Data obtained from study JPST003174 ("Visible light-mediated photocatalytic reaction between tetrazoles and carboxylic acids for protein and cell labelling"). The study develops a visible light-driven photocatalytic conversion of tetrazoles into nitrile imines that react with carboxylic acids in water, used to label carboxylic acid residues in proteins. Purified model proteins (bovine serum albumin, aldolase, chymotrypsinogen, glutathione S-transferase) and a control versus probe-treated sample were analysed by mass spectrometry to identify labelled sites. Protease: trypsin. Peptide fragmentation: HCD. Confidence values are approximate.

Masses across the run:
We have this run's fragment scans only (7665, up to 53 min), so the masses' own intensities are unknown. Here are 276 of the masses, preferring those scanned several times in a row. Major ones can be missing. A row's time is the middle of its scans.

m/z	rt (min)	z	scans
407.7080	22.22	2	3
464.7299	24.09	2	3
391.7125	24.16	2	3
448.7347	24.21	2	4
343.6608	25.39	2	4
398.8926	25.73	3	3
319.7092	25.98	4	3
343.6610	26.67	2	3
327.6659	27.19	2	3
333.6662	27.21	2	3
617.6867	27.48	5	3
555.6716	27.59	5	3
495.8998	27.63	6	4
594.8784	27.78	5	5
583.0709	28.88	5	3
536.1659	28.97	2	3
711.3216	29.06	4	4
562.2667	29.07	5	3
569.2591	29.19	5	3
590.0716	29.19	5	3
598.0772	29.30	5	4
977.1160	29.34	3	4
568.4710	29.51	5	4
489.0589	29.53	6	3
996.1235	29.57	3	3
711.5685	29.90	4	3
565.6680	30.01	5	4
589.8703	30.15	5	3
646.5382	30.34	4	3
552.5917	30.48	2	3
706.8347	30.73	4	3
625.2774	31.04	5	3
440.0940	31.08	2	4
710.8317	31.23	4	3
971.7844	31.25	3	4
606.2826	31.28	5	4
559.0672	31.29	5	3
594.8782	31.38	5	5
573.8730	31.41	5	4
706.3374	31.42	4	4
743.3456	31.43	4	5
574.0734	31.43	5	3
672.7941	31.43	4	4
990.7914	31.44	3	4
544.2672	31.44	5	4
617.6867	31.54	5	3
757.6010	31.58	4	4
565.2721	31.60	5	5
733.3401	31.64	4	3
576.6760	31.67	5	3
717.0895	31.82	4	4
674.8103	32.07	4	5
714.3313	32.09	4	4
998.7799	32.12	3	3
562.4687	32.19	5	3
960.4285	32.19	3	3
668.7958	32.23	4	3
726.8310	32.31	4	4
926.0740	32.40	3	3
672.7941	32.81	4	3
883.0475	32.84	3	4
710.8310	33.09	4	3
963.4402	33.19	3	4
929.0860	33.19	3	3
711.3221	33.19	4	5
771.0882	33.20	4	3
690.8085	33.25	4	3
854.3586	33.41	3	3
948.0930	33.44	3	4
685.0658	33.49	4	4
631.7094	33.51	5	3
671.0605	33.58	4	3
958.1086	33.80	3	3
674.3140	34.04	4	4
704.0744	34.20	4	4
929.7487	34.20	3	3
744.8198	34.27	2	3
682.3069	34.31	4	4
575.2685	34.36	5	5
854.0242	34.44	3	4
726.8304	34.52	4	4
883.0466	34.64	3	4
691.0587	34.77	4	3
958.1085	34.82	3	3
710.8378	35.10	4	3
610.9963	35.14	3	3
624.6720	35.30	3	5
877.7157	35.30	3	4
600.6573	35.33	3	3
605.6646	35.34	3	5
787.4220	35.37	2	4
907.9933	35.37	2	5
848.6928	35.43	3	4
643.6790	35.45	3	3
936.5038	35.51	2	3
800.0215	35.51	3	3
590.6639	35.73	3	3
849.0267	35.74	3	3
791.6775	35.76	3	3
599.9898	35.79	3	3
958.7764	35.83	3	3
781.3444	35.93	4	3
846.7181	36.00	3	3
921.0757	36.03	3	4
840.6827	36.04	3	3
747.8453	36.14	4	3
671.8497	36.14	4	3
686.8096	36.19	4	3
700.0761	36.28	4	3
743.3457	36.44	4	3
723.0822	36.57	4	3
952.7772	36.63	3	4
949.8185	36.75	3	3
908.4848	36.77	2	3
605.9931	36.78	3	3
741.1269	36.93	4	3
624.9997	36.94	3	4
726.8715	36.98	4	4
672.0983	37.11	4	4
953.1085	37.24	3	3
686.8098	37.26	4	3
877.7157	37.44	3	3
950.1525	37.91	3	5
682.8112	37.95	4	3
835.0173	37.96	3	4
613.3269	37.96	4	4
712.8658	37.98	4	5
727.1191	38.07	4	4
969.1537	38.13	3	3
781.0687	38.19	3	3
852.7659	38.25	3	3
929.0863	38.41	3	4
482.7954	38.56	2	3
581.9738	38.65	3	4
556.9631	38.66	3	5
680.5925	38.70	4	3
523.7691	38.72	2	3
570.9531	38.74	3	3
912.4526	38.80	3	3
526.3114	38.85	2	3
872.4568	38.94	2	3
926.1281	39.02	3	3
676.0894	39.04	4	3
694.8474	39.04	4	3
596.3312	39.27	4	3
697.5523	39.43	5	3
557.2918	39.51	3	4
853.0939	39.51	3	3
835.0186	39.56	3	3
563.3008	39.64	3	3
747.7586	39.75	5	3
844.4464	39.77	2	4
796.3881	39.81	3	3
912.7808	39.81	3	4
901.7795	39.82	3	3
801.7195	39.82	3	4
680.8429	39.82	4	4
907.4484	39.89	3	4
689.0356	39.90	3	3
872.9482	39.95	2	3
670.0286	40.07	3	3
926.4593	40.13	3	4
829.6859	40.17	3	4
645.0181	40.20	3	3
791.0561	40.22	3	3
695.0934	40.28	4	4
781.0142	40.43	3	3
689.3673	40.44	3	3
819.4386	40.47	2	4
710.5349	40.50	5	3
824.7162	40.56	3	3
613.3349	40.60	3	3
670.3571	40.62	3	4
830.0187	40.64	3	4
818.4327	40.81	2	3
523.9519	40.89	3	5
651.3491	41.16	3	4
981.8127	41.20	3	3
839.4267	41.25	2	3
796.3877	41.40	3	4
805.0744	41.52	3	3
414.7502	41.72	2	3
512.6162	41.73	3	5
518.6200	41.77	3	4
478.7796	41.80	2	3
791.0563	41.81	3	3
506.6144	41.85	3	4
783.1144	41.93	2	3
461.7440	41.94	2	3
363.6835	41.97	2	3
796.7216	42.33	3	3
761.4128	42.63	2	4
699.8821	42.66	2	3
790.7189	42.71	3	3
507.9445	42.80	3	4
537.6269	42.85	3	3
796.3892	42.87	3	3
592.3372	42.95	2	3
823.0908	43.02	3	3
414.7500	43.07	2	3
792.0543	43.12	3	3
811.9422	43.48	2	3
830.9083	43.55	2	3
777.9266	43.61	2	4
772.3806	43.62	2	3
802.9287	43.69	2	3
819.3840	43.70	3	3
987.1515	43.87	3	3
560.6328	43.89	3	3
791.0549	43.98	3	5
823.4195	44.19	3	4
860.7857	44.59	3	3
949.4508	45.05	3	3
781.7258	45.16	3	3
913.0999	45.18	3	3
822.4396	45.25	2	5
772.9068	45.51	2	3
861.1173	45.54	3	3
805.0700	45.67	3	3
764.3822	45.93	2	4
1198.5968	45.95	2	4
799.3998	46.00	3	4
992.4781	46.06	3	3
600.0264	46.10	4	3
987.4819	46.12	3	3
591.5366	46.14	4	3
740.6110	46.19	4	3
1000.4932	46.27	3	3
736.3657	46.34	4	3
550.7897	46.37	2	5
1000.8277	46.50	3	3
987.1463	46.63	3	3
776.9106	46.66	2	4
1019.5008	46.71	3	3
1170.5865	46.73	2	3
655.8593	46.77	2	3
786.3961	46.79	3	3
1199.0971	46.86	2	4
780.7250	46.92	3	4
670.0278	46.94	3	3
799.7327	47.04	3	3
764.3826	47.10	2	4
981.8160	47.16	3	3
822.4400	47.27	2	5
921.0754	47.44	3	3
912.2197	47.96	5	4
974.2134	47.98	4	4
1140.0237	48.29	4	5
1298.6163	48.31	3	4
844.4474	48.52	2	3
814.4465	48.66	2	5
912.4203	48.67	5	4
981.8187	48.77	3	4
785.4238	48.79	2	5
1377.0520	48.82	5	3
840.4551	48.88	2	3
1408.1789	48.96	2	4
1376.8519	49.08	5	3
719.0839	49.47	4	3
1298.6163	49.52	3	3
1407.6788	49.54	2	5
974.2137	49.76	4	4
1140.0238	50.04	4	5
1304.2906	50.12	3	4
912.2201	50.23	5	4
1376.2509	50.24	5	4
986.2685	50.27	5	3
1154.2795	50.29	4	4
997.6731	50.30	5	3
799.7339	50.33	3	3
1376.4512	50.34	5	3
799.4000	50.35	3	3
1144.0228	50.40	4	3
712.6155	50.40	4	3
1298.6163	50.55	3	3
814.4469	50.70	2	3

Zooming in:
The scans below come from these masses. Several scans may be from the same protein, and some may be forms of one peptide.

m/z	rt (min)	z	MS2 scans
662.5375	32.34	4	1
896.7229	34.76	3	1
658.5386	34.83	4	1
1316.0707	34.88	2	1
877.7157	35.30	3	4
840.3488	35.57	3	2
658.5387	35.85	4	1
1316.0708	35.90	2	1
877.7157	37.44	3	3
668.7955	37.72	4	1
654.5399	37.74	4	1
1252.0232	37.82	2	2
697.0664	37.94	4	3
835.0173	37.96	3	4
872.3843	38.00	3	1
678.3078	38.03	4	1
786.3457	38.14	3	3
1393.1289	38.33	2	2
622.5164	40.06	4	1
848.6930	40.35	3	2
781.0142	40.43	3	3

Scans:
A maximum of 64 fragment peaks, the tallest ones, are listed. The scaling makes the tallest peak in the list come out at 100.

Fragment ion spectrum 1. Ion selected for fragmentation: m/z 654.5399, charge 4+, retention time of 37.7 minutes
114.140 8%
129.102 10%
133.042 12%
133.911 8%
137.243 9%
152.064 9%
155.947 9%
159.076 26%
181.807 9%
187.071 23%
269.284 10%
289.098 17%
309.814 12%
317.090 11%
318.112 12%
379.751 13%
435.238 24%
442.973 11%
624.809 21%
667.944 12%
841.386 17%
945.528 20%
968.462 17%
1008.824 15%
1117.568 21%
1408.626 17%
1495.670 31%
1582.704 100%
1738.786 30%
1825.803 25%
Candidate: DAMIC(cam)AGASGVSSC(cam)MGDSGGPLVC(cam)KK
Posterior probability: 0.90
Other candidates: none in contention
Protein: Chymotrypsinogen A (P00766, Bos taurus)
Assigned peaks:
114.140 8% (n/a)
129.102 10% (y1-H2O)
133.042 12% (immonium C(cam))
133.911 8% (n/a)
137.243 9% (n/a)
152.064 9% (n/a)
155.947 9% (n/a)
159.076 26% (a2)
181.807 9% (n/a)
187.071 23% (b2)
269.284 10% (n/a)
289.098 17% (internal C(cam)AG)
309.814 12% (n/a)
317.090 11% (n/a)
318.112 12% (b3)
379.751 13% (n/a)
435.238 24% (y3)
442.973 11% (n/a)
624.809 21% (y12(2+))
667.944 12% (n/a)
841.386 17% (y16(2+))
945.528 20% (y9)
968.462 17% (n/a)
1008.824 15% (n/a)
1117.568 21% (y11)
1408.626 17% (y13)
1495.670 31% (y14)
1582.704 100% (y15)
1738.786 30% (y17)
1825.803 25% (y18)

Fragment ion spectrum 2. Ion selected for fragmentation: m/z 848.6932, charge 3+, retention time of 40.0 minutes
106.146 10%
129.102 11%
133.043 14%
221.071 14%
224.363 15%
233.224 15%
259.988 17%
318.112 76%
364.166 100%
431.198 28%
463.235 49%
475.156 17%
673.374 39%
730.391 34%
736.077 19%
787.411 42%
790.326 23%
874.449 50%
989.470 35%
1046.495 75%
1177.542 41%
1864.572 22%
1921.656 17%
Candidate: unassigned

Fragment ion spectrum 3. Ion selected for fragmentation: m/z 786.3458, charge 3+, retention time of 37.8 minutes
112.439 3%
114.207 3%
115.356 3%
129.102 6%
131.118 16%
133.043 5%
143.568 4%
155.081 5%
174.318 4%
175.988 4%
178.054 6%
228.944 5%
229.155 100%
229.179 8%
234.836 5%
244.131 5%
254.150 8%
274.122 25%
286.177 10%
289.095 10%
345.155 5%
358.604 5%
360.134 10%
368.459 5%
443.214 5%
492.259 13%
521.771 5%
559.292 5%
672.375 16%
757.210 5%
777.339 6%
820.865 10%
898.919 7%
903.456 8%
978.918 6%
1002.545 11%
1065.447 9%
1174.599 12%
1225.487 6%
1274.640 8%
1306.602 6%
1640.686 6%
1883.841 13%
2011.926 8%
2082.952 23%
Candidate: IKDAMIC(cam)AGASGVSSC(cam)M(ox)GDSGGPL
Posterior probability: 0.90
Other candidates: none in contention
Protein: Chymotrypsinogen A (P00766, Bos taurus)
Assigned peaks:
112.439 3% (n/a)
114.207 3% (n/a)
115.356 3% (n/a)
129.102 6% (n/a)
131.118 16% (n/a)
133.043 5% (immonium C(cam))
143.568 4% (n/a)
155.081 5% (n/a)
174.318 4% (n/a)
175.988 4% (n/a)
178.054 6% (n/a)
228.944 5% (n/a)
229.155 100% (y2)
229.179 8% (n/a)
234.836 5% (n/a)
244.131 5% (internal SGV)
254.150 8% (n/a)
274.122 25% (n/a)
286.177 10% (y3)
289.095 10% (internal C(cam)AG)
345.155 5% (n/a)
358.604 5% (n/a)
360.134 10% (internal C(cam)AGA)
368.459 5% (n/a)
443.214 5% (b8-H2O(2+))
492.259 13% (n/a)
521.771 5% (n/a)
559.292 5% (b5)
672.375 16% (b6)
757.210 5% (n/a)
777.339 6% (n/a)
820.865 10% (n/a)
898.919 7% (n/a)
903.456 8% (b8)
978.918 6% (n/a)
1002.545 11% (n/a)
1065.447 9% (n/a)
1174.599 12% (n/a)
1225.487 6% (n/a)
1274.640 8% (b13)
1306.602 6% (n/a)
1640.686 6% (n/a)
1883.841 13% (n/a)
2011.926 8% (n/a)
2082.952 23% (n/a)

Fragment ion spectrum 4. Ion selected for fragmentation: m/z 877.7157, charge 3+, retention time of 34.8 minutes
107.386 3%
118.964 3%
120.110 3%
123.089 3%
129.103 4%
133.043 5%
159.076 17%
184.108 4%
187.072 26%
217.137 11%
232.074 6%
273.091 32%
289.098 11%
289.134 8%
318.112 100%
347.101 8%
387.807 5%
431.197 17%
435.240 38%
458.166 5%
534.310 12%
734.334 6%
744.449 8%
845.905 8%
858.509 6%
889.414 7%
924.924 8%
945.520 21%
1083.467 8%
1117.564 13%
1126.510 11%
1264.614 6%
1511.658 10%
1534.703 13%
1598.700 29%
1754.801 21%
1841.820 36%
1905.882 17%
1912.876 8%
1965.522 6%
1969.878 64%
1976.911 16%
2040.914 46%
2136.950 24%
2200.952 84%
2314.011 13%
Relative to scan 1, this peptide measures about 15.99 Da heavier. The peaks in common include that scan's b2, b3, y3, y9 and y11. Shifted by that mass: scan 1's y14 to 1511.658, y15 to 1598.700, y17 to 1754.801, y18 to 1841.820.
Candidate: DAMIC(cam)AGASGVSSC(cam)M(ox)GDSGGPLVC(cam)KK
Posterior probability: 0.99
Other candidates: none in contention
Protein: Chymotrypsinogen A (P00766, Bos taurus)
Assigned peaks:
107.386 3% (n/a)
118.964 3% (n/a)
120.110 3% (n/a)
123.089 3% (n/a)
129.103 4% (y1-H2O)
133.043 5% (immonium C(cam))
159.076 17% (a2)
184.108 4% (n/a)
187.072 26% (b2)
217.137 11% (n/a)
232.074 6% (internal C(cam)A)
273.091 32% (n/a)
289.098 11% (internal C(cam)AG)
289.134 8% (internal C(cam)K)
318.112 100% (b3)
347.101 8% (n/a)
387.807 5% (n/a)
431.197 17% (b4)
435.240 38% (y3)
458.166 5% (n/a)
534.310 12% (y4)
734.334 6% (n/a)
744.449 8% (y6)
845.905 8% (n/a)
858.509 6% (n/a)
889.414 7% (n/a)
924.924 8% (n/a)
945.520 21% (y9)
1083.467 8% (n/a)
1117.564 13% (y11)
1126.510 11% (n/a)
1264.614 6% (y12)
1511.658 10% (y14)
1534.703 13% (y15-CH4SO)
1598.700 29% (y15)
1754.801 21% (y17)
1841.820 36% (y18)
1905.882 17% (y20-CH4SO)
1912.876 8% (y19)
1965.522 6% (n/a)
1969.878 64% (y20)
1976.911 16% (y21-CH4SO)
2040.914 46% (y21)
2136.950 24% (y22-CH4SO)
2200.952 84% (y22)
2314.011 13% (y23)

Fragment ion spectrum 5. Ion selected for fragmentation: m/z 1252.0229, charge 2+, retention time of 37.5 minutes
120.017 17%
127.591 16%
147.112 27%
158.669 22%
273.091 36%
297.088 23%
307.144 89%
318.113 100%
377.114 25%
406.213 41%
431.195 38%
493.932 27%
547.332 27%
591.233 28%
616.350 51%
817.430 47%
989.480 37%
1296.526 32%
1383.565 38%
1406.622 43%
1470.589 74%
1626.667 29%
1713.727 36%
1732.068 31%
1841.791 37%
Compared with scan 4, the neutral mass is about 128.09 Da lighter. Recurring here: that scan's b3 and b4. Moved by the same mass: scan 4's y3 to 307.144 (y2 here), y4 to 406.213 (y3 here), y6 to 616.350 (y5 here), y9 to 817.430 (y8 here), y11 to 989.480 (y10 here).
Candidate: DAMIC(cam)AGASGVSSC(cam)M(ox)GDSGGPLVC(cam)K
Posterior probability: 0.99
Other candidates: none in contention
Protein: Chymotrypsinogen A (P00766, Bos taurus)
Assigned peaks:
120.017 17% (n/a)
127.591 16% (n/a)
147.112 27% (y1)
158.669 22% (n/a)
273.091 36% (n/a)
297.088 23% (n/a)
307.144 89% (y2)
318.113 100% (b3)
377.114 25% (n/a)
406.213 41% (y3)
431.195 38% (b4)
493.932 27% (n/a)
547.332 27% (n/a)
591.233 28% (b5)
616.350 51% (y5)
817.430 47% (y8)
989.480 37% (y10)
1296.526 32% (y12)
1383.565 38% (y13)
1406.622 43% (n/a)
1470.589 74% (y14)
1626.667 29% (y16)
1713.727 36% (y17)
1732.068 31% (n/a)
1841.791 37% (y19)

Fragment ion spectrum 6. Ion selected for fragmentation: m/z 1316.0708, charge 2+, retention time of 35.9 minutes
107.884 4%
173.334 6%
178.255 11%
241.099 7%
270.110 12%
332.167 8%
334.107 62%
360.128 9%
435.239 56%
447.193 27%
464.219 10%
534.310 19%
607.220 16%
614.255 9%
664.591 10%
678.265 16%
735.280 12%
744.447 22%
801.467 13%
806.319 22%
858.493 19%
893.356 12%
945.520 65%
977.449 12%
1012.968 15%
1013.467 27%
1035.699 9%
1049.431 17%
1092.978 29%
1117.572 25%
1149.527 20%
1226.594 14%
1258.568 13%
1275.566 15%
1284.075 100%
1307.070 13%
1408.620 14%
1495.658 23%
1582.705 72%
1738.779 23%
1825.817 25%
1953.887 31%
The same neutral mass as scan 4, in a different charge state. A modification may sit on another residue here, which would move the fragments between the two sites. Recurring here: scan 4's y3, y4, y6, y9 and y11.
Candidate: DAM(ox)IC(cam)AGASGVSSC(cam)MGDSGGPLVC(cam)KK
Posterior probability: 0.99
Other candidates: none in contention
Protein: Chymotrypsinogen A (P00766, Bos taurus)
Assigned peaks:
107.884 4% (n/a)
173.334 6% (n/a)
178.255 11% (n/a)
241.099 7% (n/a)
270.110 12% (b3-CH4SO)
332.167 8% (internal AM(ox)I)
334.107 62% (b3)
360.128 9% (n/a)
435.239 56% (y3)
447.193 27% (b4)
464.219 10% (n/a)
534.310 19% (y4)
607.220 16% (b5)
614.255 9% (n/a)
664.591 10% (n/a)
678.265 16% (b6)
735.280 12% (b7)
744.447 22% (y6)
801.467 13% (y7)
806.319 22% (b8)
858.493 19% (y8)
893.356 12% (b9)
945.520 65% (y9)
977.449 12% (y20(2+))
1012.968 15% (y21(2+))
1013.467 27% (y21(2+) 13C)
1035.699 9% (n/a)
1049.431 17% (b11)
1092.978 29% (y22(2+))
1117.572 25% (y11)
1149.527 20% (y23(2+))
1226.594 14% (n/a)
1258.568 13% (y25(2+))
1275.566 15% (n/a)
1284.075 100% (p-CH4SO(2+))
1307.070 13% (p-H2O(2+))
1408.620 14% (y13)
1495.658 23% (y14)
1582.705 72% (y15)
1738.779 23% (y17)
1825.817 25% (y18)
1953.887 31% (y20)

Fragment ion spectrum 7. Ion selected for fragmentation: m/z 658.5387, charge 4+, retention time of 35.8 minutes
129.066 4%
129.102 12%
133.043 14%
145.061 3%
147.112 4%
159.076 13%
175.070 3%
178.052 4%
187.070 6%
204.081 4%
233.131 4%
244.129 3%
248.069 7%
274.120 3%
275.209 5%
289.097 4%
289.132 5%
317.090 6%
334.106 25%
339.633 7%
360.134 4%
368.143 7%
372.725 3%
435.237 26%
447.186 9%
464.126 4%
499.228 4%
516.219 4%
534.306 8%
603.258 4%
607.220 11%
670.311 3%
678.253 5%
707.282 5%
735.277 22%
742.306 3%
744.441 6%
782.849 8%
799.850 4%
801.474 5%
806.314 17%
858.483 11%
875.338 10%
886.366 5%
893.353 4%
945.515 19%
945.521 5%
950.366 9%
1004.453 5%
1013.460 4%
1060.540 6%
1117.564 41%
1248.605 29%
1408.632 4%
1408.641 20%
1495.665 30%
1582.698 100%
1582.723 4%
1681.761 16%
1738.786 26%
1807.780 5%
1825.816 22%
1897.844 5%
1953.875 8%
Same neutral mass as scan 4, at another charge. A modification may sit on another residue here, which would move the fragments between the two sites. The peaks in common include scan 4's b2, y3, y4, y6, y9 and y11.
Candidate: DAM(ox)IC(cam)AGASGVSSC(cam)MGDSGGPLVC(cam)KK
Posterior probability: 0.99
Other candidates: none in contention
Protein: Chymotrypsinogen A (P00766, Bos taurus)
Assigned peaks:
129.066 4% (internal AG)
129.102 12% (y1-H2O)
133.043 14% (immonium C(cam))
145.061 3% (internal SG)
147.112 4% (y1)
159.076 13% (a2)
175.070 3% (internal SS)
178.052 4% (n/a)
187.070 6% (b2)
204.081 4% (n/a)
233.131 4% (n/a)
244.129 3% (internal SGV)
248.069 7% (internal SC(cam))
274.120 3% (internal IC(cam))
275.209 5% (y2)
289.097 4% (internal C(cam)AG)
289.132 5% (internal C(cam)K)
317.090 6% (n/a)
334.106 25% (b3)
339.633 7% (n/a)
360.134 4% (internal C(cam)AGA)
368.143 7% (n/a)
372.725 3% (y6(2+))
435.237 26% (y3)
447.186 9% (b4)
464.126 4% (internal C(cam)MGD)
499.228 4% (y14(3+))
516.219 4% (n/a)
534.306 8% (y4)
603.258 4% (n/a)
607.220 11% (b5)
670.311 3% (n/a)
678.253 5% (b6)
707.282 5% (a7)
735.277 22% (b7)
742.306 3% (n/a)
744.441 6% (y6)
782.849 8% (y15-H2O(2+))
799.850 4% (n/a)
801.474 5% (n/a)
806.314 17% (b8)
858.483 11% (y8)
875.338 10% (b9-H2O)
886.366 5% (b10-CH4SO)
893.353 4% (b9)
945.515 19% (n/a)
945.521 5% (y9)
950.366 9% (b10)
1004.453 5% (y21-NH3(2+))
1013.460 4% (n/a)
1060.540 6% (y10)
1117.564 41% (y11)
1248.605 29% (y12)
1408.632 4% (n/a)
1408.641 20% (y13)
1495.665 30% (y14)
1582.698 100% (y15)
1582.723 4% (n/a)
1681.761 16% (y16)
1738.786 26% (y17)
1807.780 5% (n/a)
1825.816 22% (y18)
1897.844 5% (n/a)
1953.875 8% (y20)

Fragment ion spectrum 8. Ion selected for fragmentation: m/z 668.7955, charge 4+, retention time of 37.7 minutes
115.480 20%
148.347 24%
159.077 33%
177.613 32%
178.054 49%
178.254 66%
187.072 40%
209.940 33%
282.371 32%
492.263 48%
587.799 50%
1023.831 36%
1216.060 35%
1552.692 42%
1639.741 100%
Candidate: DAMIC(cam)AGASGVSSC(cam)MGDSGGPLVC(cam)K(cam)K
Posterior probability: 0.35
Other candidates: anything else, 0.65
Protein: Chymotrypsinogen A (P00766, Bos taurus), if the peptide is right
Assigned peaks:
115.480 20% (n/a)
148.347 24% (n/a)
159.077 33% (a2)
177.613 32% (n/a)
178.054 49% (n/a)
178.254 66% (n/a)
187.072 40% (b2)
209.940 33% (n/a)
282.371 32% (n/a)
492.263 48% (y3)
587.799 50% (y11(2+))
1023.831 36% (n/a)
1216.060 35% (n/a)
1552.692 42% (y14)
1639.741 100% (y15)

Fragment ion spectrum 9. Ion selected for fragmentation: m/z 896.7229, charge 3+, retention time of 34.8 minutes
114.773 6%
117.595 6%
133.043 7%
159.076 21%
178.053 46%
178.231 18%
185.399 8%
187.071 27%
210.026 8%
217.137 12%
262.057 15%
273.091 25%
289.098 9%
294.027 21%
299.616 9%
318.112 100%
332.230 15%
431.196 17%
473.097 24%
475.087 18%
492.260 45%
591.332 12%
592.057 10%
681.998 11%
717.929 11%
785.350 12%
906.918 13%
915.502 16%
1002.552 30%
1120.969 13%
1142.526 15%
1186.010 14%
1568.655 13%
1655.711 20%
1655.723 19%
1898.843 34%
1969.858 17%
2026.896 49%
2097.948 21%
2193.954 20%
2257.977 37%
Compared with scan 6, the neutral mass is about 57.02 Da heavier. Shifted by that mass: scan 6's y3 to 492.260, y4 to 591.332, y8 to 915.502, y9 to 1002.552.
Candidate: DAMIC(cam)AGASGVSSC(cam)M(ox)GDSGGPLVC(cam)K(cam)K
Posterior probability: 0.70
Other candidates: DAMIC(cam)AGASGVSSC(cam)M(ox)GDSGGPLVC(cam)KK(cam), 0.05; anything else, 0.25
Protein: Chymotrypsinogen A (P00766, Bos taurus), if the peptide is right
Assigned peaks, assuming the first:
114.773 6% (n/a)
117.595 6% (n/a)
133.043 7% (immonium C(cam))
159.076 21% (a2)
178.053 46% (n/a)
178.231 18% (n/a)
185.399 8% (n/a)
187.071 27% (b2)
210.026 8% (n/a)
217.137 12% (n/a)
262.057 15% (n/a)
273.091 25% (n/a)
289.098 9% (internal C(cam)AG)
294.027 21% (n/a)
299.616 9% (n/a)
318.112 100% (b3)
332.230 15% (y2)
431.196 17% (b4)
473.097 24% (n/a)
475.087 18% (n/a)
492.260 45% (y3)
591.332 12% (y4)
592.057 10% (n/a)
681.998 11% (n/a)
717.929 11% (n/a)
785.350 12% (n/a)
906.918 13% (n/a)
915.502 16% (y8)
1002.552 30% (y9)
1120.969 13% (y22-NH3(2+))
1142.526 15% (n/a)
1186.010 14% (y23(2+))
1568.655 13% (n/a)
1655.711 20% (n/a)
1655.723 19% (y15)
1898.843 34% (y18)
1969.858 17% (y19)
2026.896 49% (y20)
2097.948 21% (y21)
2193.954 20% (n/a)
2257.977 37% (y22)

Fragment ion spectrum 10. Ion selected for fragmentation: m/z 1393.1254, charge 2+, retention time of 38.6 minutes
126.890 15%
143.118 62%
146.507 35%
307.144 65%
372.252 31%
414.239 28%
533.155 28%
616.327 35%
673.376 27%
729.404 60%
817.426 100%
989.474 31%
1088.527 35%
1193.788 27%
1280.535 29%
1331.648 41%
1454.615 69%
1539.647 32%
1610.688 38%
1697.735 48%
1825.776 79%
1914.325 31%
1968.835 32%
Candidate: (cam)-IKDAMIC(cam)AGASGVSSC(cam)MGDSGGPLVC(cam)K
Posterior probability: 0.25
Other candidates: IK(cam)DAMIC(cam)AGASGVSSC(cam)MGDSGGPLVC(cam)K, 0.05; anything else, 0.70
Protein: Chymotrypsinogen A (P00766, Bos taurus), if the peptide is right
Assigned peaks, assuming the first:
126.890 15% (n/a)
143.118 62% (a1)
146.507 35% (n/a)
307.144 65% (y2)
372.252 31% (n/a)
414.239 28% (b3)
533.155 28% (n/a)
616.327 35% (n/a)
673.376 27% (y6)
729.404 60% (b6)
817.426 100% (y8)
989.474 31% (y10)
1088.527 35% (b10)
1193.788 27% (n/a)
1280.535 29% (y12)
1331.648 41% (b13)
1454.615 69% (y14)
1539.647 32% (n/a)
1610.688 38% (y16)
1697.735 48% (y17)
1825.776 79% (y19)
1914.325 31% (n/a)
1968.835 32% (b19)

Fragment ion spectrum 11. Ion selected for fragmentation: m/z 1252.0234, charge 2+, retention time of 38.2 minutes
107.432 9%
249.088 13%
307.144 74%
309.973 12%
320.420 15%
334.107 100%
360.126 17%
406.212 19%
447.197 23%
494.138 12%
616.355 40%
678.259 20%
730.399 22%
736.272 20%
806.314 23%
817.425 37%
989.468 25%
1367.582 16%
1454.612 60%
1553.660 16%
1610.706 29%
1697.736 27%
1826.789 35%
Same precursor as scan 5. A modification may sit on another residue here, which would move the fragments between the two sites. Shared peaks include scan 5's y2, y3, y5, y8 and y10.
Candidate: DAM(ox)IC(cam)AGASGVSSC(cam)MGDSGGPLVC(cam)K
Posterior probability: 0.99
Other candidates: none in contention
Protein: Chymotrypsinogen A (P00766, Bos taurus)
Assigned peaks:
107.432 9% (n/a)
249.088 13% (n/a)
307.144 74% (y2)
309.973 12% (n/a)
320.420 15% (n/a)
334.107 100% (b3)
360.126 17% (n/a)
406.212 19% (y3)
447.197 23% (b4)
494.138 12% (n/a)
616.355 40% (y5)
678.259 20% (b6)
730.399 22% (y7)
736.272 20% (n/a)
806.314 23% (b8)
817.425 37% (y8)
989.468 25% (y10)
1367.582 16% (y13)
1454.612 60% (y14)
1553.660 16% (y15)
1610.706 29% (y16)
1697.736 27% (y17)
1826.789 35% (n/a)

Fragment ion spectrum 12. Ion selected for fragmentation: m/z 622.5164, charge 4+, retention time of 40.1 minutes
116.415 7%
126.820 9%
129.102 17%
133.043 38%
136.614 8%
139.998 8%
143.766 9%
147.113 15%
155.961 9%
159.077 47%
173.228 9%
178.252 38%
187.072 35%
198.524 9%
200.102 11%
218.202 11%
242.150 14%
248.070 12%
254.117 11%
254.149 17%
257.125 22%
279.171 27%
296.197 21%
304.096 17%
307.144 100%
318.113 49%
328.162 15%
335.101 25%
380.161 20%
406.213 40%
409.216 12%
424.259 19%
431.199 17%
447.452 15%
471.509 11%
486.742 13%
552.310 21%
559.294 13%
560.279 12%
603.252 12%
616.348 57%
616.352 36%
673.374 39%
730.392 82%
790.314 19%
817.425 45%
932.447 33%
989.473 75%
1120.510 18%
Relative to scan 5, the neutral mass is about 15.99 Da lighter. Recurring here: that scan's b3, b4, y1, y2, y3, y5, y8 and y10.
Candidate: DAMIC(cam)AGASGVSSC(cam)MGDSGGPLVC(cam)K
Posterior probability: 0.99
Other candidates: none in contention
Protein: Chymotrypsinogen A (P00766, Bos taurus)
Assigned peaks:
116.415 7% (n/a)
126.820 9% (n/a)
129.102 17% (y1-H2O)
133.043 38% (immonium C(cam))
136.614 8% (n/a)
139.998 8% (n/a)
143.766 9% (n/a)
147.113 15% (y1)
155.961 9% (n/a)
159.077 47% (a2)
173.228 9% (n/a)
178.252 38% (n/a)
187.072 35% (b2)
198.524 9% (n/a)
200.102 11% (internal AGA)
218.202 11% (n/a)
242.150 14% (n/a)
248.070 12% (internal SC(cam))
254.117 11% (n/a)
254.149 17% (n/a)
257.125 22% (n/a)
279.171 27% (n/a)
296.197 21% (n/a)
304.096 17% (internal MGD)
307.144 100% (y2)
318.113 49% (b3)
328.162 15% (n/a)
335.101 25% (internal SSC(cam))
380.161 20% (n/a)
406.213 40% (y3)
409.216 12% (y8(2+))
424.259 19% (n/a)
431.199 17% (b4)
447.452 15% (n/a)
471.509 11% (n/a)
486.742 13% (n/a)
552.310 21% (n/a)
559.294 13% (n/a)
560.279 12% (n/a)
603.252 12% (n/a)
616.348 57% (y5)
616.352 36% (n/a)
673.374 39% (y6)
730.392 82% (y7)
790.314 19% (b8)
817.425 45% (y8)
932.447 33% (y9)
989.473 75% (y10)
1120.510 18% (y11)

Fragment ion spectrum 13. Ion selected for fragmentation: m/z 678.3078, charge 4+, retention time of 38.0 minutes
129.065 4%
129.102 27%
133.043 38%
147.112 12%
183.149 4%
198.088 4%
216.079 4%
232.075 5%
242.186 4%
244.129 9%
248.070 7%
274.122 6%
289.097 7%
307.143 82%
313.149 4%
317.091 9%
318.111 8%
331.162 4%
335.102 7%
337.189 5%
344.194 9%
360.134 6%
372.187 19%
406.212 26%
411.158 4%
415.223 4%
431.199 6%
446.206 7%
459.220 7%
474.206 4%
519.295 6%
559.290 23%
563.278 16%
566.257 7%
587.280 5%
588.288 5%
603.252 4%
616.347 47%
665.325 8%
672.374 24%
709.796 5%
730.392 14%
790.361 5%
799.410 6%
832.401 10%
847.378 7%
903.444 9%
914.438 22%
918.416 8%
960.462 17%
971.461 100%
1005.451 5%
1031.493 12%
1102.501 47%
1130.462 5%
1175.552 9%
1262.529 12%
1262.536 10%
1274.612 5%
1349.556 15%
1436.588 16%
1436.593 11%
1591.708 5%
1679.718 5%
Relative to scan 12, this peptide measures about 223.17 Da heavier. Recurring here: that scan's y1, y2, y3, y5 and y7.
Candidate: IKDAMIC(cam)AGASGVSSC(cam)MGDS(-h2o)GGPLVC(cam)K
Posterior probability: 0.85
Other candidates: anything else, 0.15
Protein: Chymotrypsinogen A (P00766, Bos taurus)
Assigned peaks:
129.065 4% (internal AG)
129.102 27% (y1-H2O)
133.043 38% (immonium C(cam))
147.112 12% (y1)
183.149 4% (n/a)
198.088 4% (n/a)
216.079 4% (n/a)
232.075 5% (internal C(cam)A)
242.186 4% (b2)
244.129 9% (internal KD)
248.070 7% (internal SC(cam))
274.122 6% (internal IC(cam))
289.097 7% (internal C(cam)AG)
307.143 82% (y2)
313.149 4% (n/a)
317.091 9% (internal SSC(cam)-H2O)
318.111 8% (internal DAM)
331.162 4% (internal SGVS)
335.102 7% (internal SSC(cam))
337.189 5% (y6(2+))
344.194 9% (n/a)
360.134 6% (internal C(cam)AGA)
372.187 19% (n/a)
406.212 26% (y3)
411.158 4% (n/a)
415.223 4% (n/a)
431.199 6% (n/a)
446.206 7% (internal KDAM)
459.220 7% (n/a)
474.206 4% (n/a)
519.295 6% (y4)
559.290 23% (b5)
563.278 16% (n/a)
566.257 7% (n/a)
587.280 5% (n/a)
588.288 5% (n/a)
603.252 4% (n/a)
616.347 47% (y5)
665.325 8% (n/a)
672.374 24% (b6)
709.796 5% (y14-H2O(2+))
730.392 14% (y7)
790.361 5% (n/a)
799.410 6% (y8)
832.401 10% (b7)
847.378 7% (n/a)
903.444 9% (b8)
914.438 22% (y9)
918.416 8% (n/a)
960.462 17% (b9)
971.461 100% (y10)
1005.451 5% (n/a)
1031.493 12% (b10)
1102.501 47% (y11)
1130.462 5% (n/a)
1175.552 9% (b12)
1262.529 12% (n/a)
1262.536 10% (y12)
1274.612 5% (b13)
1349.556 15% (y13)
1436.588 16% (n/a)
1436.593 11% (y14)
1591.708 5% (n/a)
1679.718 5% (y17)

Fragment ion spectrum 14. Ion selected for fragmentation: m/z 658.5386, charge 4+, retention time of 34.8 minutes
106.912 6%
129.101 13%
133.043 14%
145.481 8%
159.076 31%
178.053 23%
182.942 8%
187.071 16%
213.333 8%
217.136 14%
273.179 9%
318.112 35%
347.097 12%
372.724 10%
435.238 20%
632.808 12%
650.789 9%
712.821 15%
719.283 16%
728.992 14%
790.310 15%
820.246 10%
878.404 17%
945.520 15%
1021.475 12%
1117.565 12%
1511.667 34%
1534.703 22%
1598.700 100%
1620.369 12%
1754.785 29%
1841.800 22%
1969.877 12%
Same neutral mass as scan 4, in a different charge state and at about the same time. Recurring here: that scan's y3, y9, y11, y14, y15, y17, y18 and y20.
Candidate: DAMIC(cam)AGASGVSSC(cam)M(ox)GDSGGPLVC(cam)KK
Posterior probability: 0.99
Other candidates: none in contention
Protein: Chymotrypsinogen A (P00766, Bos taurus)
Assigned peaks:
106.912 6% (n/a)
129.101 13% (y1-H2O)
133.043 14% (immonium C(cam))
145.481 8% (n/a)
159.076 31% (a2)
178.053 23% (n/a)
182.942 8% (n/a)
187.071 16% (b2)
213.333 8% (n/a)
217.136 14% (n/a)
273.179 9% (n/a)
318.112 35% (b3)
347.097 12% (n/a)
372.724 10% (y6(2+))
435.238 20% (y3)
632.808 12% (y12(2+))
650.789 9% (n/a)
712.821 15% (y13(2+))
719.283 16% (b7)
728.992 14% (n/a)
790.310 15% (n/a)
820.246 10% (n/a)
878.404 17% (n/a)
945.520 15% (y9)
1021.475 12% (n/a)
1117.565 12% (y11)
1511.667 34% (y14)
1534.703 22% (y15-CH4SO)
1598.700 100% (y15)
1620.369 12% (n/a)
1754.785 29% (y17)
1841.800 22% (y18)
1969.877 12% (y20)

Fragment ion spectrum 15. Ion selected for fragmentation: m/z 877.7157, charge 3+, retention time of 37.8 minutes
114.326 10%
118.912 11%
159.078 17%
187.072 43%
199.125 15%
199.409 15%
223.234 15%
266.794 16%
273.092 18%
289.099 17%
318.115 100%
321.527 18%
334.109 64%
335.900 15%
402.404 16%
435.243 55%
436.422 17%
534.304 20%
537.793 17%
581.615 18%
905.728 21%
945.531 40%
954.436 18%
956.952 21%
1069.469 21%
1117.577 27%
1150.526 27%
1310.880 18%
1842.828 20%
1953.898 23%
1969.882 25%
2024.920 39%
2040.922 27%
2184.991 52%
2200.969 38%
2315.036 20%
Same precursor as scan 4, but 3 min later. Recurring here: scan 4's b3, y3, y4, y9, y11, y20, y21 and y22.
Candidate: DAMIC(cam)AGASGVSSC(cam)M(ox)GDSGGPLVC(cam)KK
Posterior probability: 0.75
Other candidates: DAM(ox)IC(cam)AGASGVSSC(cam)MGDSGGPLVC(cam)KK, 0.15
Protein: Chymotrypsinogen A (P00766, Bos taurus)
Assigned peaks, assuming the first:
114.326 10% (n/a)
118.912 11% (n/a)
159.078 17% (a2)
187.072 43% (b2)
199.125 15% (n/a)
199.409 15% (n/a)
223.234 15% (n/a)
266.794 16% (n/a)
273.092 18% (n/a)
289.099 17% (internal C(cam)AG)
318.115 100% (b3)
321.527 18% (n/a)
334.109 64% (n/a)
335.900 15% (n/a)
402.404 16% (n/a)
435.243 55% (y3)
436.422 17% (n/a)
534.304 20% (y4)
537.793 17% (n/a)
581.615 18% (n/a)
905.728 21% (n/a)
945.531 40% (y9)
954.436 18% (n/a)
956.952 21% (y19(2+))
1069.469 21% (n/a)
1117.577 27% (y11)
1150.526 27% (n/a)
1310.880 18% (n/a)
1842.828 20% (n/a)
1953.898 23% (n/a)
1969.882 25% (y20)
2024.920 39% (n/a)
2040.922 27% (y21)
2184.991 52% (n/a)
2200.969 38% (y22)
2315.036 20% (n/a)

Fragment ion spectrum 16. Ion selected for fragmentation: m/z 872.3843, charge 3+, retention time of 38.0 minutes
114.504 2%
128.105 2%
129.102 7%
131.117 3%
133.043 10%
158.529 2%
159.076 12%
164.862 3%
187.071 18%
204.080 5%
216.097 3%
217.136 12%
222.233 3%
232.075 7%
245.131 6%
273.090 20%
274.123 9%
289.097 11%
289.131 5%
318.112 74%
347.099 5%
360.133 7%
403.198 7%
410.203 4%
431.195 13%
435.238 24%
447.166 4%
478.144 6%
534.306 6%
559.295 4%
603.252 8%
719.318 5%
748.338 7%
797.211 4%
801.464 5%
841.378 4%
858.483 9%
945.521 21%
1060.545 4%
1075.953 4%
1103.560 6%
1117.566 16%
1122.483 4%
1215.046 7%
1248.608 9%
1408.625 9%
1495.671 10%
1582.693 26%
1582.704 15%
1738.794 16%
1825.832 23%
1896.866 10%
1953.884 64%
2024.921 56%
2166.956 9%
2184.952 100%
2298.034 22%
Same neutral mass as scan 1, at another charge and at about the same time. The peaks in common include that scan's b3, y3, y9, y11, y14, y15, y17 and y18.
Candidate: DAMIC(cam)AGASGVSSC(cam)MGDSGGPLVC(cam)KK
Posterior probability: 0.99
Other candidates: none in contention
Protein: Chymotrypsinogen A (P00766, Bos taurus)
Assigned peaks:
114.504 2% (n/a)
128.105 2% (n/a)
129.102 7% (y1-H2O)
131.117 3% (n/a)
133.043 10% (immonium C(cam))
158.529 2% (n/a)
159.076 12% (a2)
164.862 3% (n/a)
187.071 18% (b2)
204.080 5% (internal C(cam)A-CO)
216.097 3% (internal GAS)
217.136 12% (internal MI-CO)
222.233 3% (n/a)
232.075 7% (internal C(cam)A)
245.131 6% (internal MI)
273.090 20% (n/a)
274.123 9% (internal IC(cam))
289.097 11% (internal C(cam)AG)
289.131 5% (internal C(cam)K)
318.112 74% (b3)
347.099 5% (n/a)
360.133 7% (internal C(cam)AGA)
403.198 7% (a4)
410.203 4% (n/a)
431.195 13% (b4)
435.238 24% (y3)
447.166 4% (n/a)
478.144 6% (n/a)
534.306 6% (y4)
559.295 4% (n/a)
603.252 8% (n/a)
719.318 5% (n/a)
748.338 7% (y14(2+))
797.211 4% (n/a)
801.464 5% (y7)
841.378 4% (n/a)
858.483 9% (y8)
945.521 21% (y9)
1060.545 4% (y10)
1075.953 4% (n/a)
1103.560 6% (n/a)
1117.566 16% (y11)
1122.483 4% (n/a)
1215.046 7% (y24(2+))
1248.608 9% (y12)
1408.625 9% (n/a)
1495.671 10% (y14)
1582.693 26% (n/a)
1582.704 15% (y15)
1738.794 16% (y17)
1825.832 23% (y18)
1896.866 10% (y19)
1953.884 64% (y20)
2024.921 56% (y21)
2166.956 9% (y22-H2O)
2184.952 100% (y22)
2298.034 22% (y23)

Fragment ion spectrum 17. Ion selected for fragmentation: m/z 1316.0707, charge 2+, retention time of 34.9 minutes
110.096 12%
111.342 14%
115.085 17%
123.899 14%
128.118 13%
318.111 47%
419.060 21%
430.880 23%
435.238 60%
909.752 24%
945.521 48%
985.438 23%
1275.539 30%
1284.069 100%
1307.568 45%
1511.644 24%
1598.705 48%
The same neutral mass as scan 14, in a different charge state and at about the same time. Shared peaks include scan 14's b3, y3, y9, y14 and y15.
Candidate: DAMIC(cam)AGASGVSSC(cam)M(ox)GDSGGPLVC(cam)KK
Posterior probability: 0.60
Other candidates: anything else, 0.40
Protein: Chymotrypsinogen A (P00766, Bos taurus), if the peptide is right
Assigned peaks:
110.096 12% (n/a)
111.342 14% (n/a)
115.085 17% (n/a)
123.899 14% (n/a)
128.118 13% (n/a)
318.111 47% (b3)
419.060 21% (n/a)
430.880 23% (n/a)
435.238 60% (y3)
909.752 24% (n/a)
945.521 48% (y9)
985.438 23% (y20(2+))
1275.539 30% (n/a)
1284.069 100% (p-CH4SO(2+))
1307.568 45% (p-NH3(2+))
1511.644 24% (y14)
1598.705 48% (y15)

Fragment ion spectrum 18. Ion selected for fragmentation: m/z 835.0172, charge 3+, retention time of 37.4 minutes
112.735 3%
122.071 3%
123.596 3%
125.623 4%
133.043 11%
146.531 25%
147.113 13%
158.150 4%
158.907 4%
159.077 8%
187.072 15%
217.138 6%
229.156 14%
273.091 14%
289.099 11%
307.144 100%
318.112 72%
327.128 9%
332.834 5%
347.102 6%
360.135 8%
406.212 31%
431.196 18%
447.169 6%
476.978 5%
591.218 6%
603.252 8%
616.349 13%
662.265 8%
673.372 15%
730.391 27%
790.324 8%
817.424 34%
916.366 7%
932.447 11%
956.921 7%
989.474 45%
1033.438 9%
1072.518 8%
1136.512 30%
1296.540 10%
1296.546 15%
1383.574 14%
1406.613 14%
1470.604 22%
The same neutral mass as scan 5, in a different charge state and at about the same time. Recurring here: that scan's y2, y3, y5, y8, y10, y12, y13 and y14.
Candidate: DAMIC(cam)AGASGVSSC(cam)M(ox)GDSGGPLVC(cam)K
Posterior probability: 0.99
Other candidates: none in contention
Protein: Chymotrypsinogen A (P00766, Bos taurus)
Assigned peaks:
112.735 3% (n/a)
122.071 3% (n/a)
123.596 3% (n/a)
125.623 4% (n/a)
133.043 11% (immonium C(cam))
146.531 25% (n/a)
147.113 13% (y1)
158.150 4% (n/a)
158.907 4% (n/a)
159.077 8% (a2)
187.072 15% (b2)
217.138 6% (n/a)
229.156 14% (n/a)
273.091 14% (n/a)
289.099 11% (internal C(cam)AG)
307.144 100% (y2)
318.112 72% (b3)
327.128 9% (n/a)
332.834 5% (n/a)
347.102 6% (n/a)
360.135 8% (internal C(cam)AGA)
406.212 31% (y3)
431.196 18% (b4)
447.169 6% (n/a)
476.978 5% (n/a)
591.218 6% (n/a)
603.252 8% (n/a)
616.349 13% (y5)
662.265 8% (b6)
673.372 15% (y6)
730.391 27% (y7)
790.324 8% (b8)
817.424 34% (y8)
916.366 7% (b10-H2O)
932.447 11% (y9)
956.921 7% (y20(2+))
989.474 45% (y10)
1033.438 9% (b11)
1072.518 8% (n/a)
1136.512 30% (y11)
1296.540 10% (y12)
1296.546 15% (n/a)
1383.574 14% (y13)
1406.613 14% (y14-CH4SO)
1470.604 22% (y14)

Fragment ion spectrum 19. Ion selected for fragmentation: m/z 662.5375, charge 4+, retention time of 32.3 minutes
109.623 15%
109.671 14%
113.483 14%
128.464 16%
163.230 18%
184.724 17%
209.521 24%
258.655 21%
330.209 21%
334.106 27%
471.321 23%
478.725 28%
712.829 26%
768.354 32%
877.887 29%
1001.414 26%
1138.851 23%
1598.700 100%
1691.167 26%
Relative to scan 14, the neutral mass is about 16.00 Da heavier. The peaks in common include scan 14's y13(2+) and y15. Shifted by that mass: that scan's b3 to 334.106.
Candidate: DAM(ox)IC(cam)AGASGVSSC(cam)M(ox)GDSGGPLVC(cam)KK
Posterior probability: 0.60
Other candidates: anything else, 0.40
Protein: Chymotrypsinogen A (P00766, Bos taurus), if the peptide is right
Assigned peaks:
109.623 15% (n/a)
109.671 14% (n/a)
113.483 14% (n/a)
128.464 16% (n/a)
163.230 18% (n/a)
184.724 17% (n/a)
209.521 24% (n/a)
258.655 21% (n/a)
330.209 21% (n/a)
334.106 27% (b3)
471.321 23% (n/a)
478.725 28% (n/a)
712.829 26% (y13(2+))
768.354 32% (n/a)
877.887 29% (y17(2+))
1001.414 26% (n/a)
1138.851 23% (n/a)
1598.700 100% (y15)
1691.167 26% (n/a)

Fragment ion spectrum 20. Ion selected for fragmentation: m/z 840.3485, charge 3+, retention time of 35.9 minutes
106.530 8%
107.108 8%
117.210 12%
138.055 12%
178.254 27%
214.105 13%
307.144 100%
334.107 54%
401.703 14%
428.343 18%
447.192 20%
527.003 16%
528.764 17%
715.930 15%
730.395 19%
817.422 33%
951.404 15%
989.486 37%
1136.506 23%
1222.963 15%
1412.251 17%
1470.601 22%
Relative to scan 11, this peptide measures about 15.99 Da heavier. The peaks in common include scan 11's b3, b4, y2, y7, y8 and y10. Shifted by that mass: that scan's y14 to 1470.601.
Candidate: DAM(ox)IC(cam)AGASGVSSC(cam)M(ox)GDSGGPLVC(cam)K
Posterior probability: 0.90
Other candidates: none in contention
Protein: Chymotrypsinogen A (P00766, Bos taurus)
Assigned peaks:
106.530 8% (n/a)
107.108 8% (n/a)
117.210 12% (n/a)
138.055 12% (n/a)
178.254 27% (n/a)
214.105 13% (n/a)
307.144 100% (y2)
334.107 54% (b3)
401.703 14% (n/a)
428.343 18% (n/a)
447.192 20% (b4)
527.003 16% (n/a)
528.764 17% (n/a)
715.930 15% (n/a)
730.395 19% (y7)
817.422 33% (y8)
951.404 15% (n/a)
989.486 37% (y10)
1136.506 23% (y11)
1222.963 15% (n/a)
1412.251 17% (n/a)
1470.601 22% (y14)

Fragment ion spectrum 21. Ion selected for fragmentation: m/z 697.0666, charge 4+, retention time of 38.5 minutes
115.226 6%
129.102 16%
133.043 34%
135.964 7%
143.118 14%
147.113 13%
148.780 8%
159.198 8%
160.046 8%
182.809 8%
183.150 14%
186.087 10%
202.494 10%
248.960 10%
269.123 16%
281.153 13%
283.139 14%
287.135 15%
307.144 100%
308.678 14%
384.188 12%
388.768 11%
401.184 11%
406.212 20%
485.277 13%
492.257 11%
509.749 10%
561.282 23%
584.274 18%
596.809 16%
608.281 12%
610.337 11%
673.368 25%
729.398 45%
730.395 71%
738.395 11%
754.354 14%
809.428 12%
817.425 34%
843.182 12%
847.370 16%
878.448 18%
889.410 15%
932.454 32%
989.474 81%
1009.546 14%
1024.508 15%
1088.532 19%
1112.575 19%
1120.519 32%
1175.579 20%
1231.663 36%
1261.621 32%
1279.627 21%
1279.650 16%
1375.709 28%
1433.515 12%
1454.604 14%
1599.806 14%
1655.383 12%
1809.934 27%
Against scan 13, the neutral mass is about 75.04 Da heavier. Recurring here: that scan's y1, y2, y3 and y7. Moved by the same mass: that scan's y9 to 989.474 (y10 here).
Candidate: (cam)-IKDAMIC(cam)AGASGVSSC(cam)MGDSGGPLVC(cam)K
Posterior probability: 0.55
Other candidates: IK(cam)DAMIC(cam)AGASGVSSC(cam)MGDSGGPLVC(cam)K, 0.15; IKD(cam)AMIC(cam)AGASGVSSC(cam)MGDSGGPLVC(cam)K, 0.05; anything else, 0.25
Protein: Chymotrypsinogen A (P00766, Bos taurus), if the peptide is right
Assigned peaks, assuming the first:
115.226 6% (n/a)
129.102 16% (y1-H2O)
133.043 34% (immonium C(cam))
135.964 7% (n/a)
143.118 14% (a1)
147.113 13% (y1)
148.780 8% (n/a)
159.198 8% (n/a)
160.046 8% (n/a)
182.809 8% (n/a)
183.150 14% (n/a)
186.087 10% (n/a)
202.494 10% (n/a)
248.960 10% (n/a)
269.123 16% (n/a)
281.153 13% (n/a)
283.139 14% (n/a)
287.135 15% (internal AGAS)
307.144 100% (y2)
308.678 14% (y5(2+))
384.188 12% (n/a)
388.768 11% (n/a)
401.184 11% (n/a)
406.212 20% (y3)
485.277 13% (b4)
492.257 11% (n/a)
509.749 10% (n/a)
561.282 23% (n/a)
584.274 18% (n/a)
596.809 16% (n/a)
608.281 12% (b12-NH3(2+))
610.337 11% (n/a)
673.368 25% (y6)
729.398 45% (b6)
730.395 71% (y7)
738.395 11% (n/a)
754.354 14% (n/a)
809.428 12% (n/a)
817.425 34% (y8)
843.182 12% (n/a)
847.370 16% (n/a)
878.448 18% (n/a)
889.410 15% (n/a)
932.454 32% (y9)
989.474 81% (y10)
1009.546 14% (n/a)
1024.508 15% (n/a)
1088.532 19% (b10)
1112.575 19% (n/a)
1120.519 32% (y11)
1175.579 20% (n/a)
1231.663 36% (n/a)
1261.621 32% (n/a)
1279.627 21% (n/a)
1279.650 16% (n/a)
1375.709 28% (n/a)
1433.515 12% (n/a)
1454.604 14% (y14)
1599.806 14% (n/a)
1655.383 12% (n/a)
1809.934 27% (n/a)

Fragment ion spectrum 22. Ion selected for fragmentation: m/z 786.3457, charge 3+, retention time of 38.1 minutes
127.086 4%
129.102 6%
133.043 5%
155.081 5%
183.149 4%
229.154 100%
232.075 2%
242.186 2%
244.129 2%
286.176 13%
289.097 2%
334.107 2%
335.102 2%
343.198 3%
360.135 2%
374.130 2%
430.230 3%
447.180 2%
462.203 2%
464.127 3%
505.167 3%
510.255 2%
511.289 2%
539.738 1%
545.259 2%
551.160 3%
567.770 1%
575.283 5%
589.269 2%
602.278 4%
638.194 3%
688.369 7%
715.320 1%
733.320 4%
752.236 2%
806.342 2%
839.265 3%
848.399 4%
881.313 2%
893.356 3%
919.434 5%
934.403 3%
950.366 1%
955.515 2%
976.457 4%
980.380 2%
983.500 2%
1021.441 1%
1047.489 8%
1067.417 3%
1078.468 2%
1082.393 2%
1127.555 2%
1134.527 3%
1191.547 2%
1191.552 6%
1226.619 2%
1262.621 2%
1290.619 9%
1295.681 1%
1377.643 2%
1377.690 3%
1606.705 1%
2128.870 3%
Candidate: IKDAM(ox)IC(cam)AGASGVSSC(cam)MGDSGGPL
Posterior probability: 0.99
Other candidates: none in contention
Protein: Chymotrypsinogen A (P00766, Bos taurus)
Assigned peaks:
127.086 4% (internal GP-CO)
129.102 6% (n/a)
133.043 5% (immonium C(cam))
155.081 5% (internal GP)
183.149 4% (n/a)
229.154 100% (y2)
232.075 2% (internal C(cam)A)
242.186 2% (b2)
244.129 2% (internal KD)
286.176 13% (y3)
289.097 2% (internal C(cam)AG)
334.107 2% (internal DAM(ox))
335.102 2% (internal SSC(cam))
343.198 3% (y4)
360.135 2% (internal C(cam)AGA)
374.130 2% (n/a)
430.230 3% (y5)
447.180 2% (n/a)
462.203 2% (internal KDAM(ox))
464.127 3% (internal C(cam)MGD)
505.167 3% (n/a)
510.255 2% (n/a)
511.289 2% (b5-CH4SO)
539.738 1% (n/a)
545.259 2% (y6)
551.160 3% (n/a)
567.770 1% (b11(2+))
575.283 5% (b5)
589.269 2% (n/a)
602.278 4% (y7)
638.194 3% (n/a)
688.369 7% (b6)
715.320 1% (n/a)
733.320 4% (y8)
752.236 2% (n/a)
806.342 2% (n/a)
839.265 3% (n/a)
848.399 4% (b7)
881.313 2% (n/a)
893.356 3% (y9)
919.434 5% (b8)
934.403 3% (n/a)
950.366 1% (n/a)
955.515 2% (n/a)
976.457 4% (b9)
980.380 2% (y10)
983.500 2% (b10-CH4SO)
1021.441 1% (n/a)
1047.489 8% (b10)
1067.417 3% (y11)
1078.468 2% (n/a)
1082.393 2% (n/a)
1127.555 2% (b12-CH4SO)
1134.527 3% (b11)
1191.547 2% (n/a)
1191.552 6% (b12)
1226.619 2% (b13-CH4SO)
1262.621 2% (a13)
1290.619 9% (b13)
1295.681 1% (n/a)
1377.643 2% (b14)
1377.690 3% (n/a)
1606.705 1% (b16-H2O)
2128.870 3% (b22)

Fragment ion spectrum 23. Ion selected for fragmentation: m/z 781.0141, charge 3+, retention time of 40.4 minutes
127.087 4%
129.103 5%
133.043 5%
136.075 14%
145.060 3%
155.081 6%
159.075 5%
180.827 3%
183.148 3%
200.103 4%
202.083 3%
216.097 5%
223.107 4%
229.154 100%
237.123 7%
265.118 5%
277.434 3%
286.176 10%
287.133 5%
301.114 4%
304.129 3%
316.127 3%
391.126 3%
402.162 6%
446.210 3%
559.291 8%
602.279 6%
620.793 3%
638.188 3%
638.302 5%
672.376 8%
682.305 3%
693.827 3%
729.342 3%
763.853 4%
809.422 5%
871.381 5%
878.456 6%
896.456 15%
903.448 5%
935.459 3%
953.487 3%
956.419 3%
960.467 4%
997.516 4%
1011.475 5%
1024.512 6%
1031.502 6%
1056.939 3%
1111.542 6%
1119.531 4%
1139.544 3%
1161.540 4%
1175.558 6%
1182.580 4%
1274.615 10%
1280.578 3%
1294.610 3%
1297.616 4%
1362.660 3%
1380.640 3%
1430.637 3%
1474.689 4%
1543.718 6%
Compared with scan 22, this peptide measures about 15.99 Da lighter. The peaks in common include scan 22's y2, y3 and y7. Moved by the same mass: that scan's b5 to 559.291, b6 to 672.376, b8 to 903.448, b9 to 960.467, b10 to 1031.502.
Candidate: IKDAMIC(cam)AGASGVSSC(cam)MGDSGGPL
Posterior probability: 0.90
Other candidates: none in contention
Protein: Chymotrypsinogen A (P00766, Bos taurus)
Assigned peaks:
127.087 4% (internal GP-CO)
129.103 5% (n/a)
133.043 5% (immonium C(cam))
136.075 14% (n/a)
145.060 3% (internal SG)
155.081 6% (internal GP)
159.075 5% (internal AS)
180.827 3% (n/a)
183.148 3% (n/a)
200.103 4% (internal AGA)
202.083 3% (internal SGG)
216.097 5% (internal GAS)
223.107 4% (n/a)
229.154 100% (y2)
237.123 7% (n/a)
265.118 5% (n/a)
277.434 3% (n/a)
286.176 10% (y3)
287.133 5% (internal AGAS)
301.114 4% (n/a)
304.129 3% (n/a)
316.127 3% (n/a)
391.126 3% (internal MGDS)
402.162 6% (n/a)
446.210 3% (internal KDAM)
559.291 8% (b5)
602.279 6% (y7)
620.793 3% (n/a)
638.188 3% (n/a)
638.302 5% (n/a)
672.376 8% (b6)
682.305 3% (n/a)
693.827 3% (n/a)
729.342 3% (n/a)
763.853 4% (n/a)
809.422 5% (n/a)
871.381 5% (n/a)
878.456 6% (n/a)
896.456 15% (n/a)
903.448 5% (b8)
935.459 3% (n/a)
953.487 3% (n/a)
956.419 3% (b19(2+))
960.467 4% (b9)
997.516 4% (n/a)
1011.475 5% (n/a)
1024.512 6% (n/a)
1031.502 6% (b10)
1056.939 3% (b22(2+))
1111.542 6% (n/a)
1119.531 4% (n/a)
1139.544 3% (n/a)
1161.540 4% (n/a)
1175.558 6% (b12)
1182.580 4% (n/a)
1274.615 10% (b13)
1280.578 3% (n/a)
1294.610 3% (n/a)
1297.616 4% (n/a)
1362.660 3% (n/a)
1380.640 3% (n/a)
1430.637 3% (n/a)
1474.689 4% (n/a)
1543.718 6% (n/a)

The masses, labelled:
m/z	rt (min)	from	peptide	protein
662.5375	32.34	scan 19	DAM(ox)IC(cam)AGASGVSSC(cam)M(ox)GDSGGPLVC(cam)KK (uncertain)	Chymotrypsinogen A (P00766), if the peptide is right
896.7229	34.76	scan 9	DAMIC(cam)AGASGVSSC(cam)M(ox)GDSGGPLVC(cam)K(cam)K (uncertain)	Chymotrypsinogen A (P00766), if the peptide is right
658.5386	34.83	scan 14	DAMIC(cam)AGASGVSSC(cam)M(ox)GDSGGPLVC(cam)KK	Chymotrypsinogen A (P00766)
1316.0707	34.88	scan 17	DAMIC(cam)AGASGVSSC(cam)M(ox)GDSGGPLVC(cam)KK (uncertain)	Chymotrypsinogen A (P00766), if the peptide is right
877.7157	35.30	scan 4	DAMIC(cam)AGASGVSSC(cam)M(ox)GDSGGPLVC(cam)KK	Chymotrypsinogen A (P00766)
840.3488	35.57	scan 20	DAM(ox)IC(cam)AGASGVSSC(cam)M(ox)GDSGGPLVC(cam)K	Chymotrypsinogen A (P00766)
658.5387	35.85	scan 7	DAM(ox)IC(cam)AGASGVSSC(cam)MGDSGGPLVC(cam)KK	Chymotrypsinogen A (P00766)
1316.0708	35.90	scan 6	DAM(ox)IC(cam)AGASGVSSC(cam)MGDSGGPLVC(cam)KK	Chymotrypsinogen A (P00766)
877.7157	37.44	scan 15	DAMIC(cam)AGASGVSSC(cam)M(ox)GDSGGPLVC(cam)KK (site uncertain)	Chymotrypsinogen A (P00766)
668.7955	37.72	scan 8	DAMIC(cam)AGASGVSSC(cam)MGDSGGPLVC(cam)K(cam)K (only a guess)	Chymotrypsinogen A (P00766), if the peptide is right
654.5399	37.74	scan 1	DAMIC(cam)AGASGVSSC(cam)MGDSGGPLVC(cam)KK	Chymotrypsinogen A (P00766)
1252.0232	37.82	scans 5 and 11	DAMIC(cam)AGASGVSSC(cam)M(ox)GDSGGPLVC(cam)K	Chymotrypsinogen A (P00766)
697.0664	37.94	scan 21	(cam)-IKDAMIC(cam)AGASGVSSC(cam)MGDSGGPLVC(cam)K (uncertain)	Chymotrypsinogen A (P00766), if the peptide is right
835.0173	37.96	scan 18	DAMIC(cam)AGASGVSSC(cam)M(ox)GDSGGPLVC(cam)K	Chymotrypsinogen A (P00766)
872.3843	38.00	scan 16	DAMIC(cam)AGASGVSSC(cam)MGDSGGPLVC(cam)KK	Chymotrypsinogen A (P00766)
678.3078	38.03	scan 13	IKDAMIC(cam)AGASGVSSC(cam)MGDS(-h2o)GGPLVC(cam)K	Chymotrypsinogen A (P00766)
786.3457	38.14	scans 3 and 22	IKDAM(ox)IC(cam)AGASGVSSC(cam)MGDSGGPL	Chymotrypsinogen A (P00766)
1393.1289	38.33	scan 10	(cam)-IKDAMIC(cam)AGASGVSSC(cam)MGDSGGPLVC(cam)K (only a guess)	Chymotrypsinogen A (P00766), if the peptide is right
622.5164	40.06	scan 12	DAMIC(cam)AGASGVSSC(cam)MGDSGGPLVC(cam)K	Chymotrypsinogen A (P00766)
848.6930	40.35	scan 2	unlabelled	-
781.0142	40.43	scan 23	IKDAMIC(cam)AGASGVSSC(cam)MGDSGGPL	Chymotrypsinogen A (P00766)

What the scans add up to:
- Scans 1, 3, 4, 5, 6, 7, 11, 12, 13, 14, 15, 16, 18, 20, 22 and 23: 4 peptides of Chymotrypsinogen A (P00766, Bos taurus). These scans cover residues 176-203 of its 245 residues. Scans 8, 9, 10, 17, 19 and 21 may belong here too.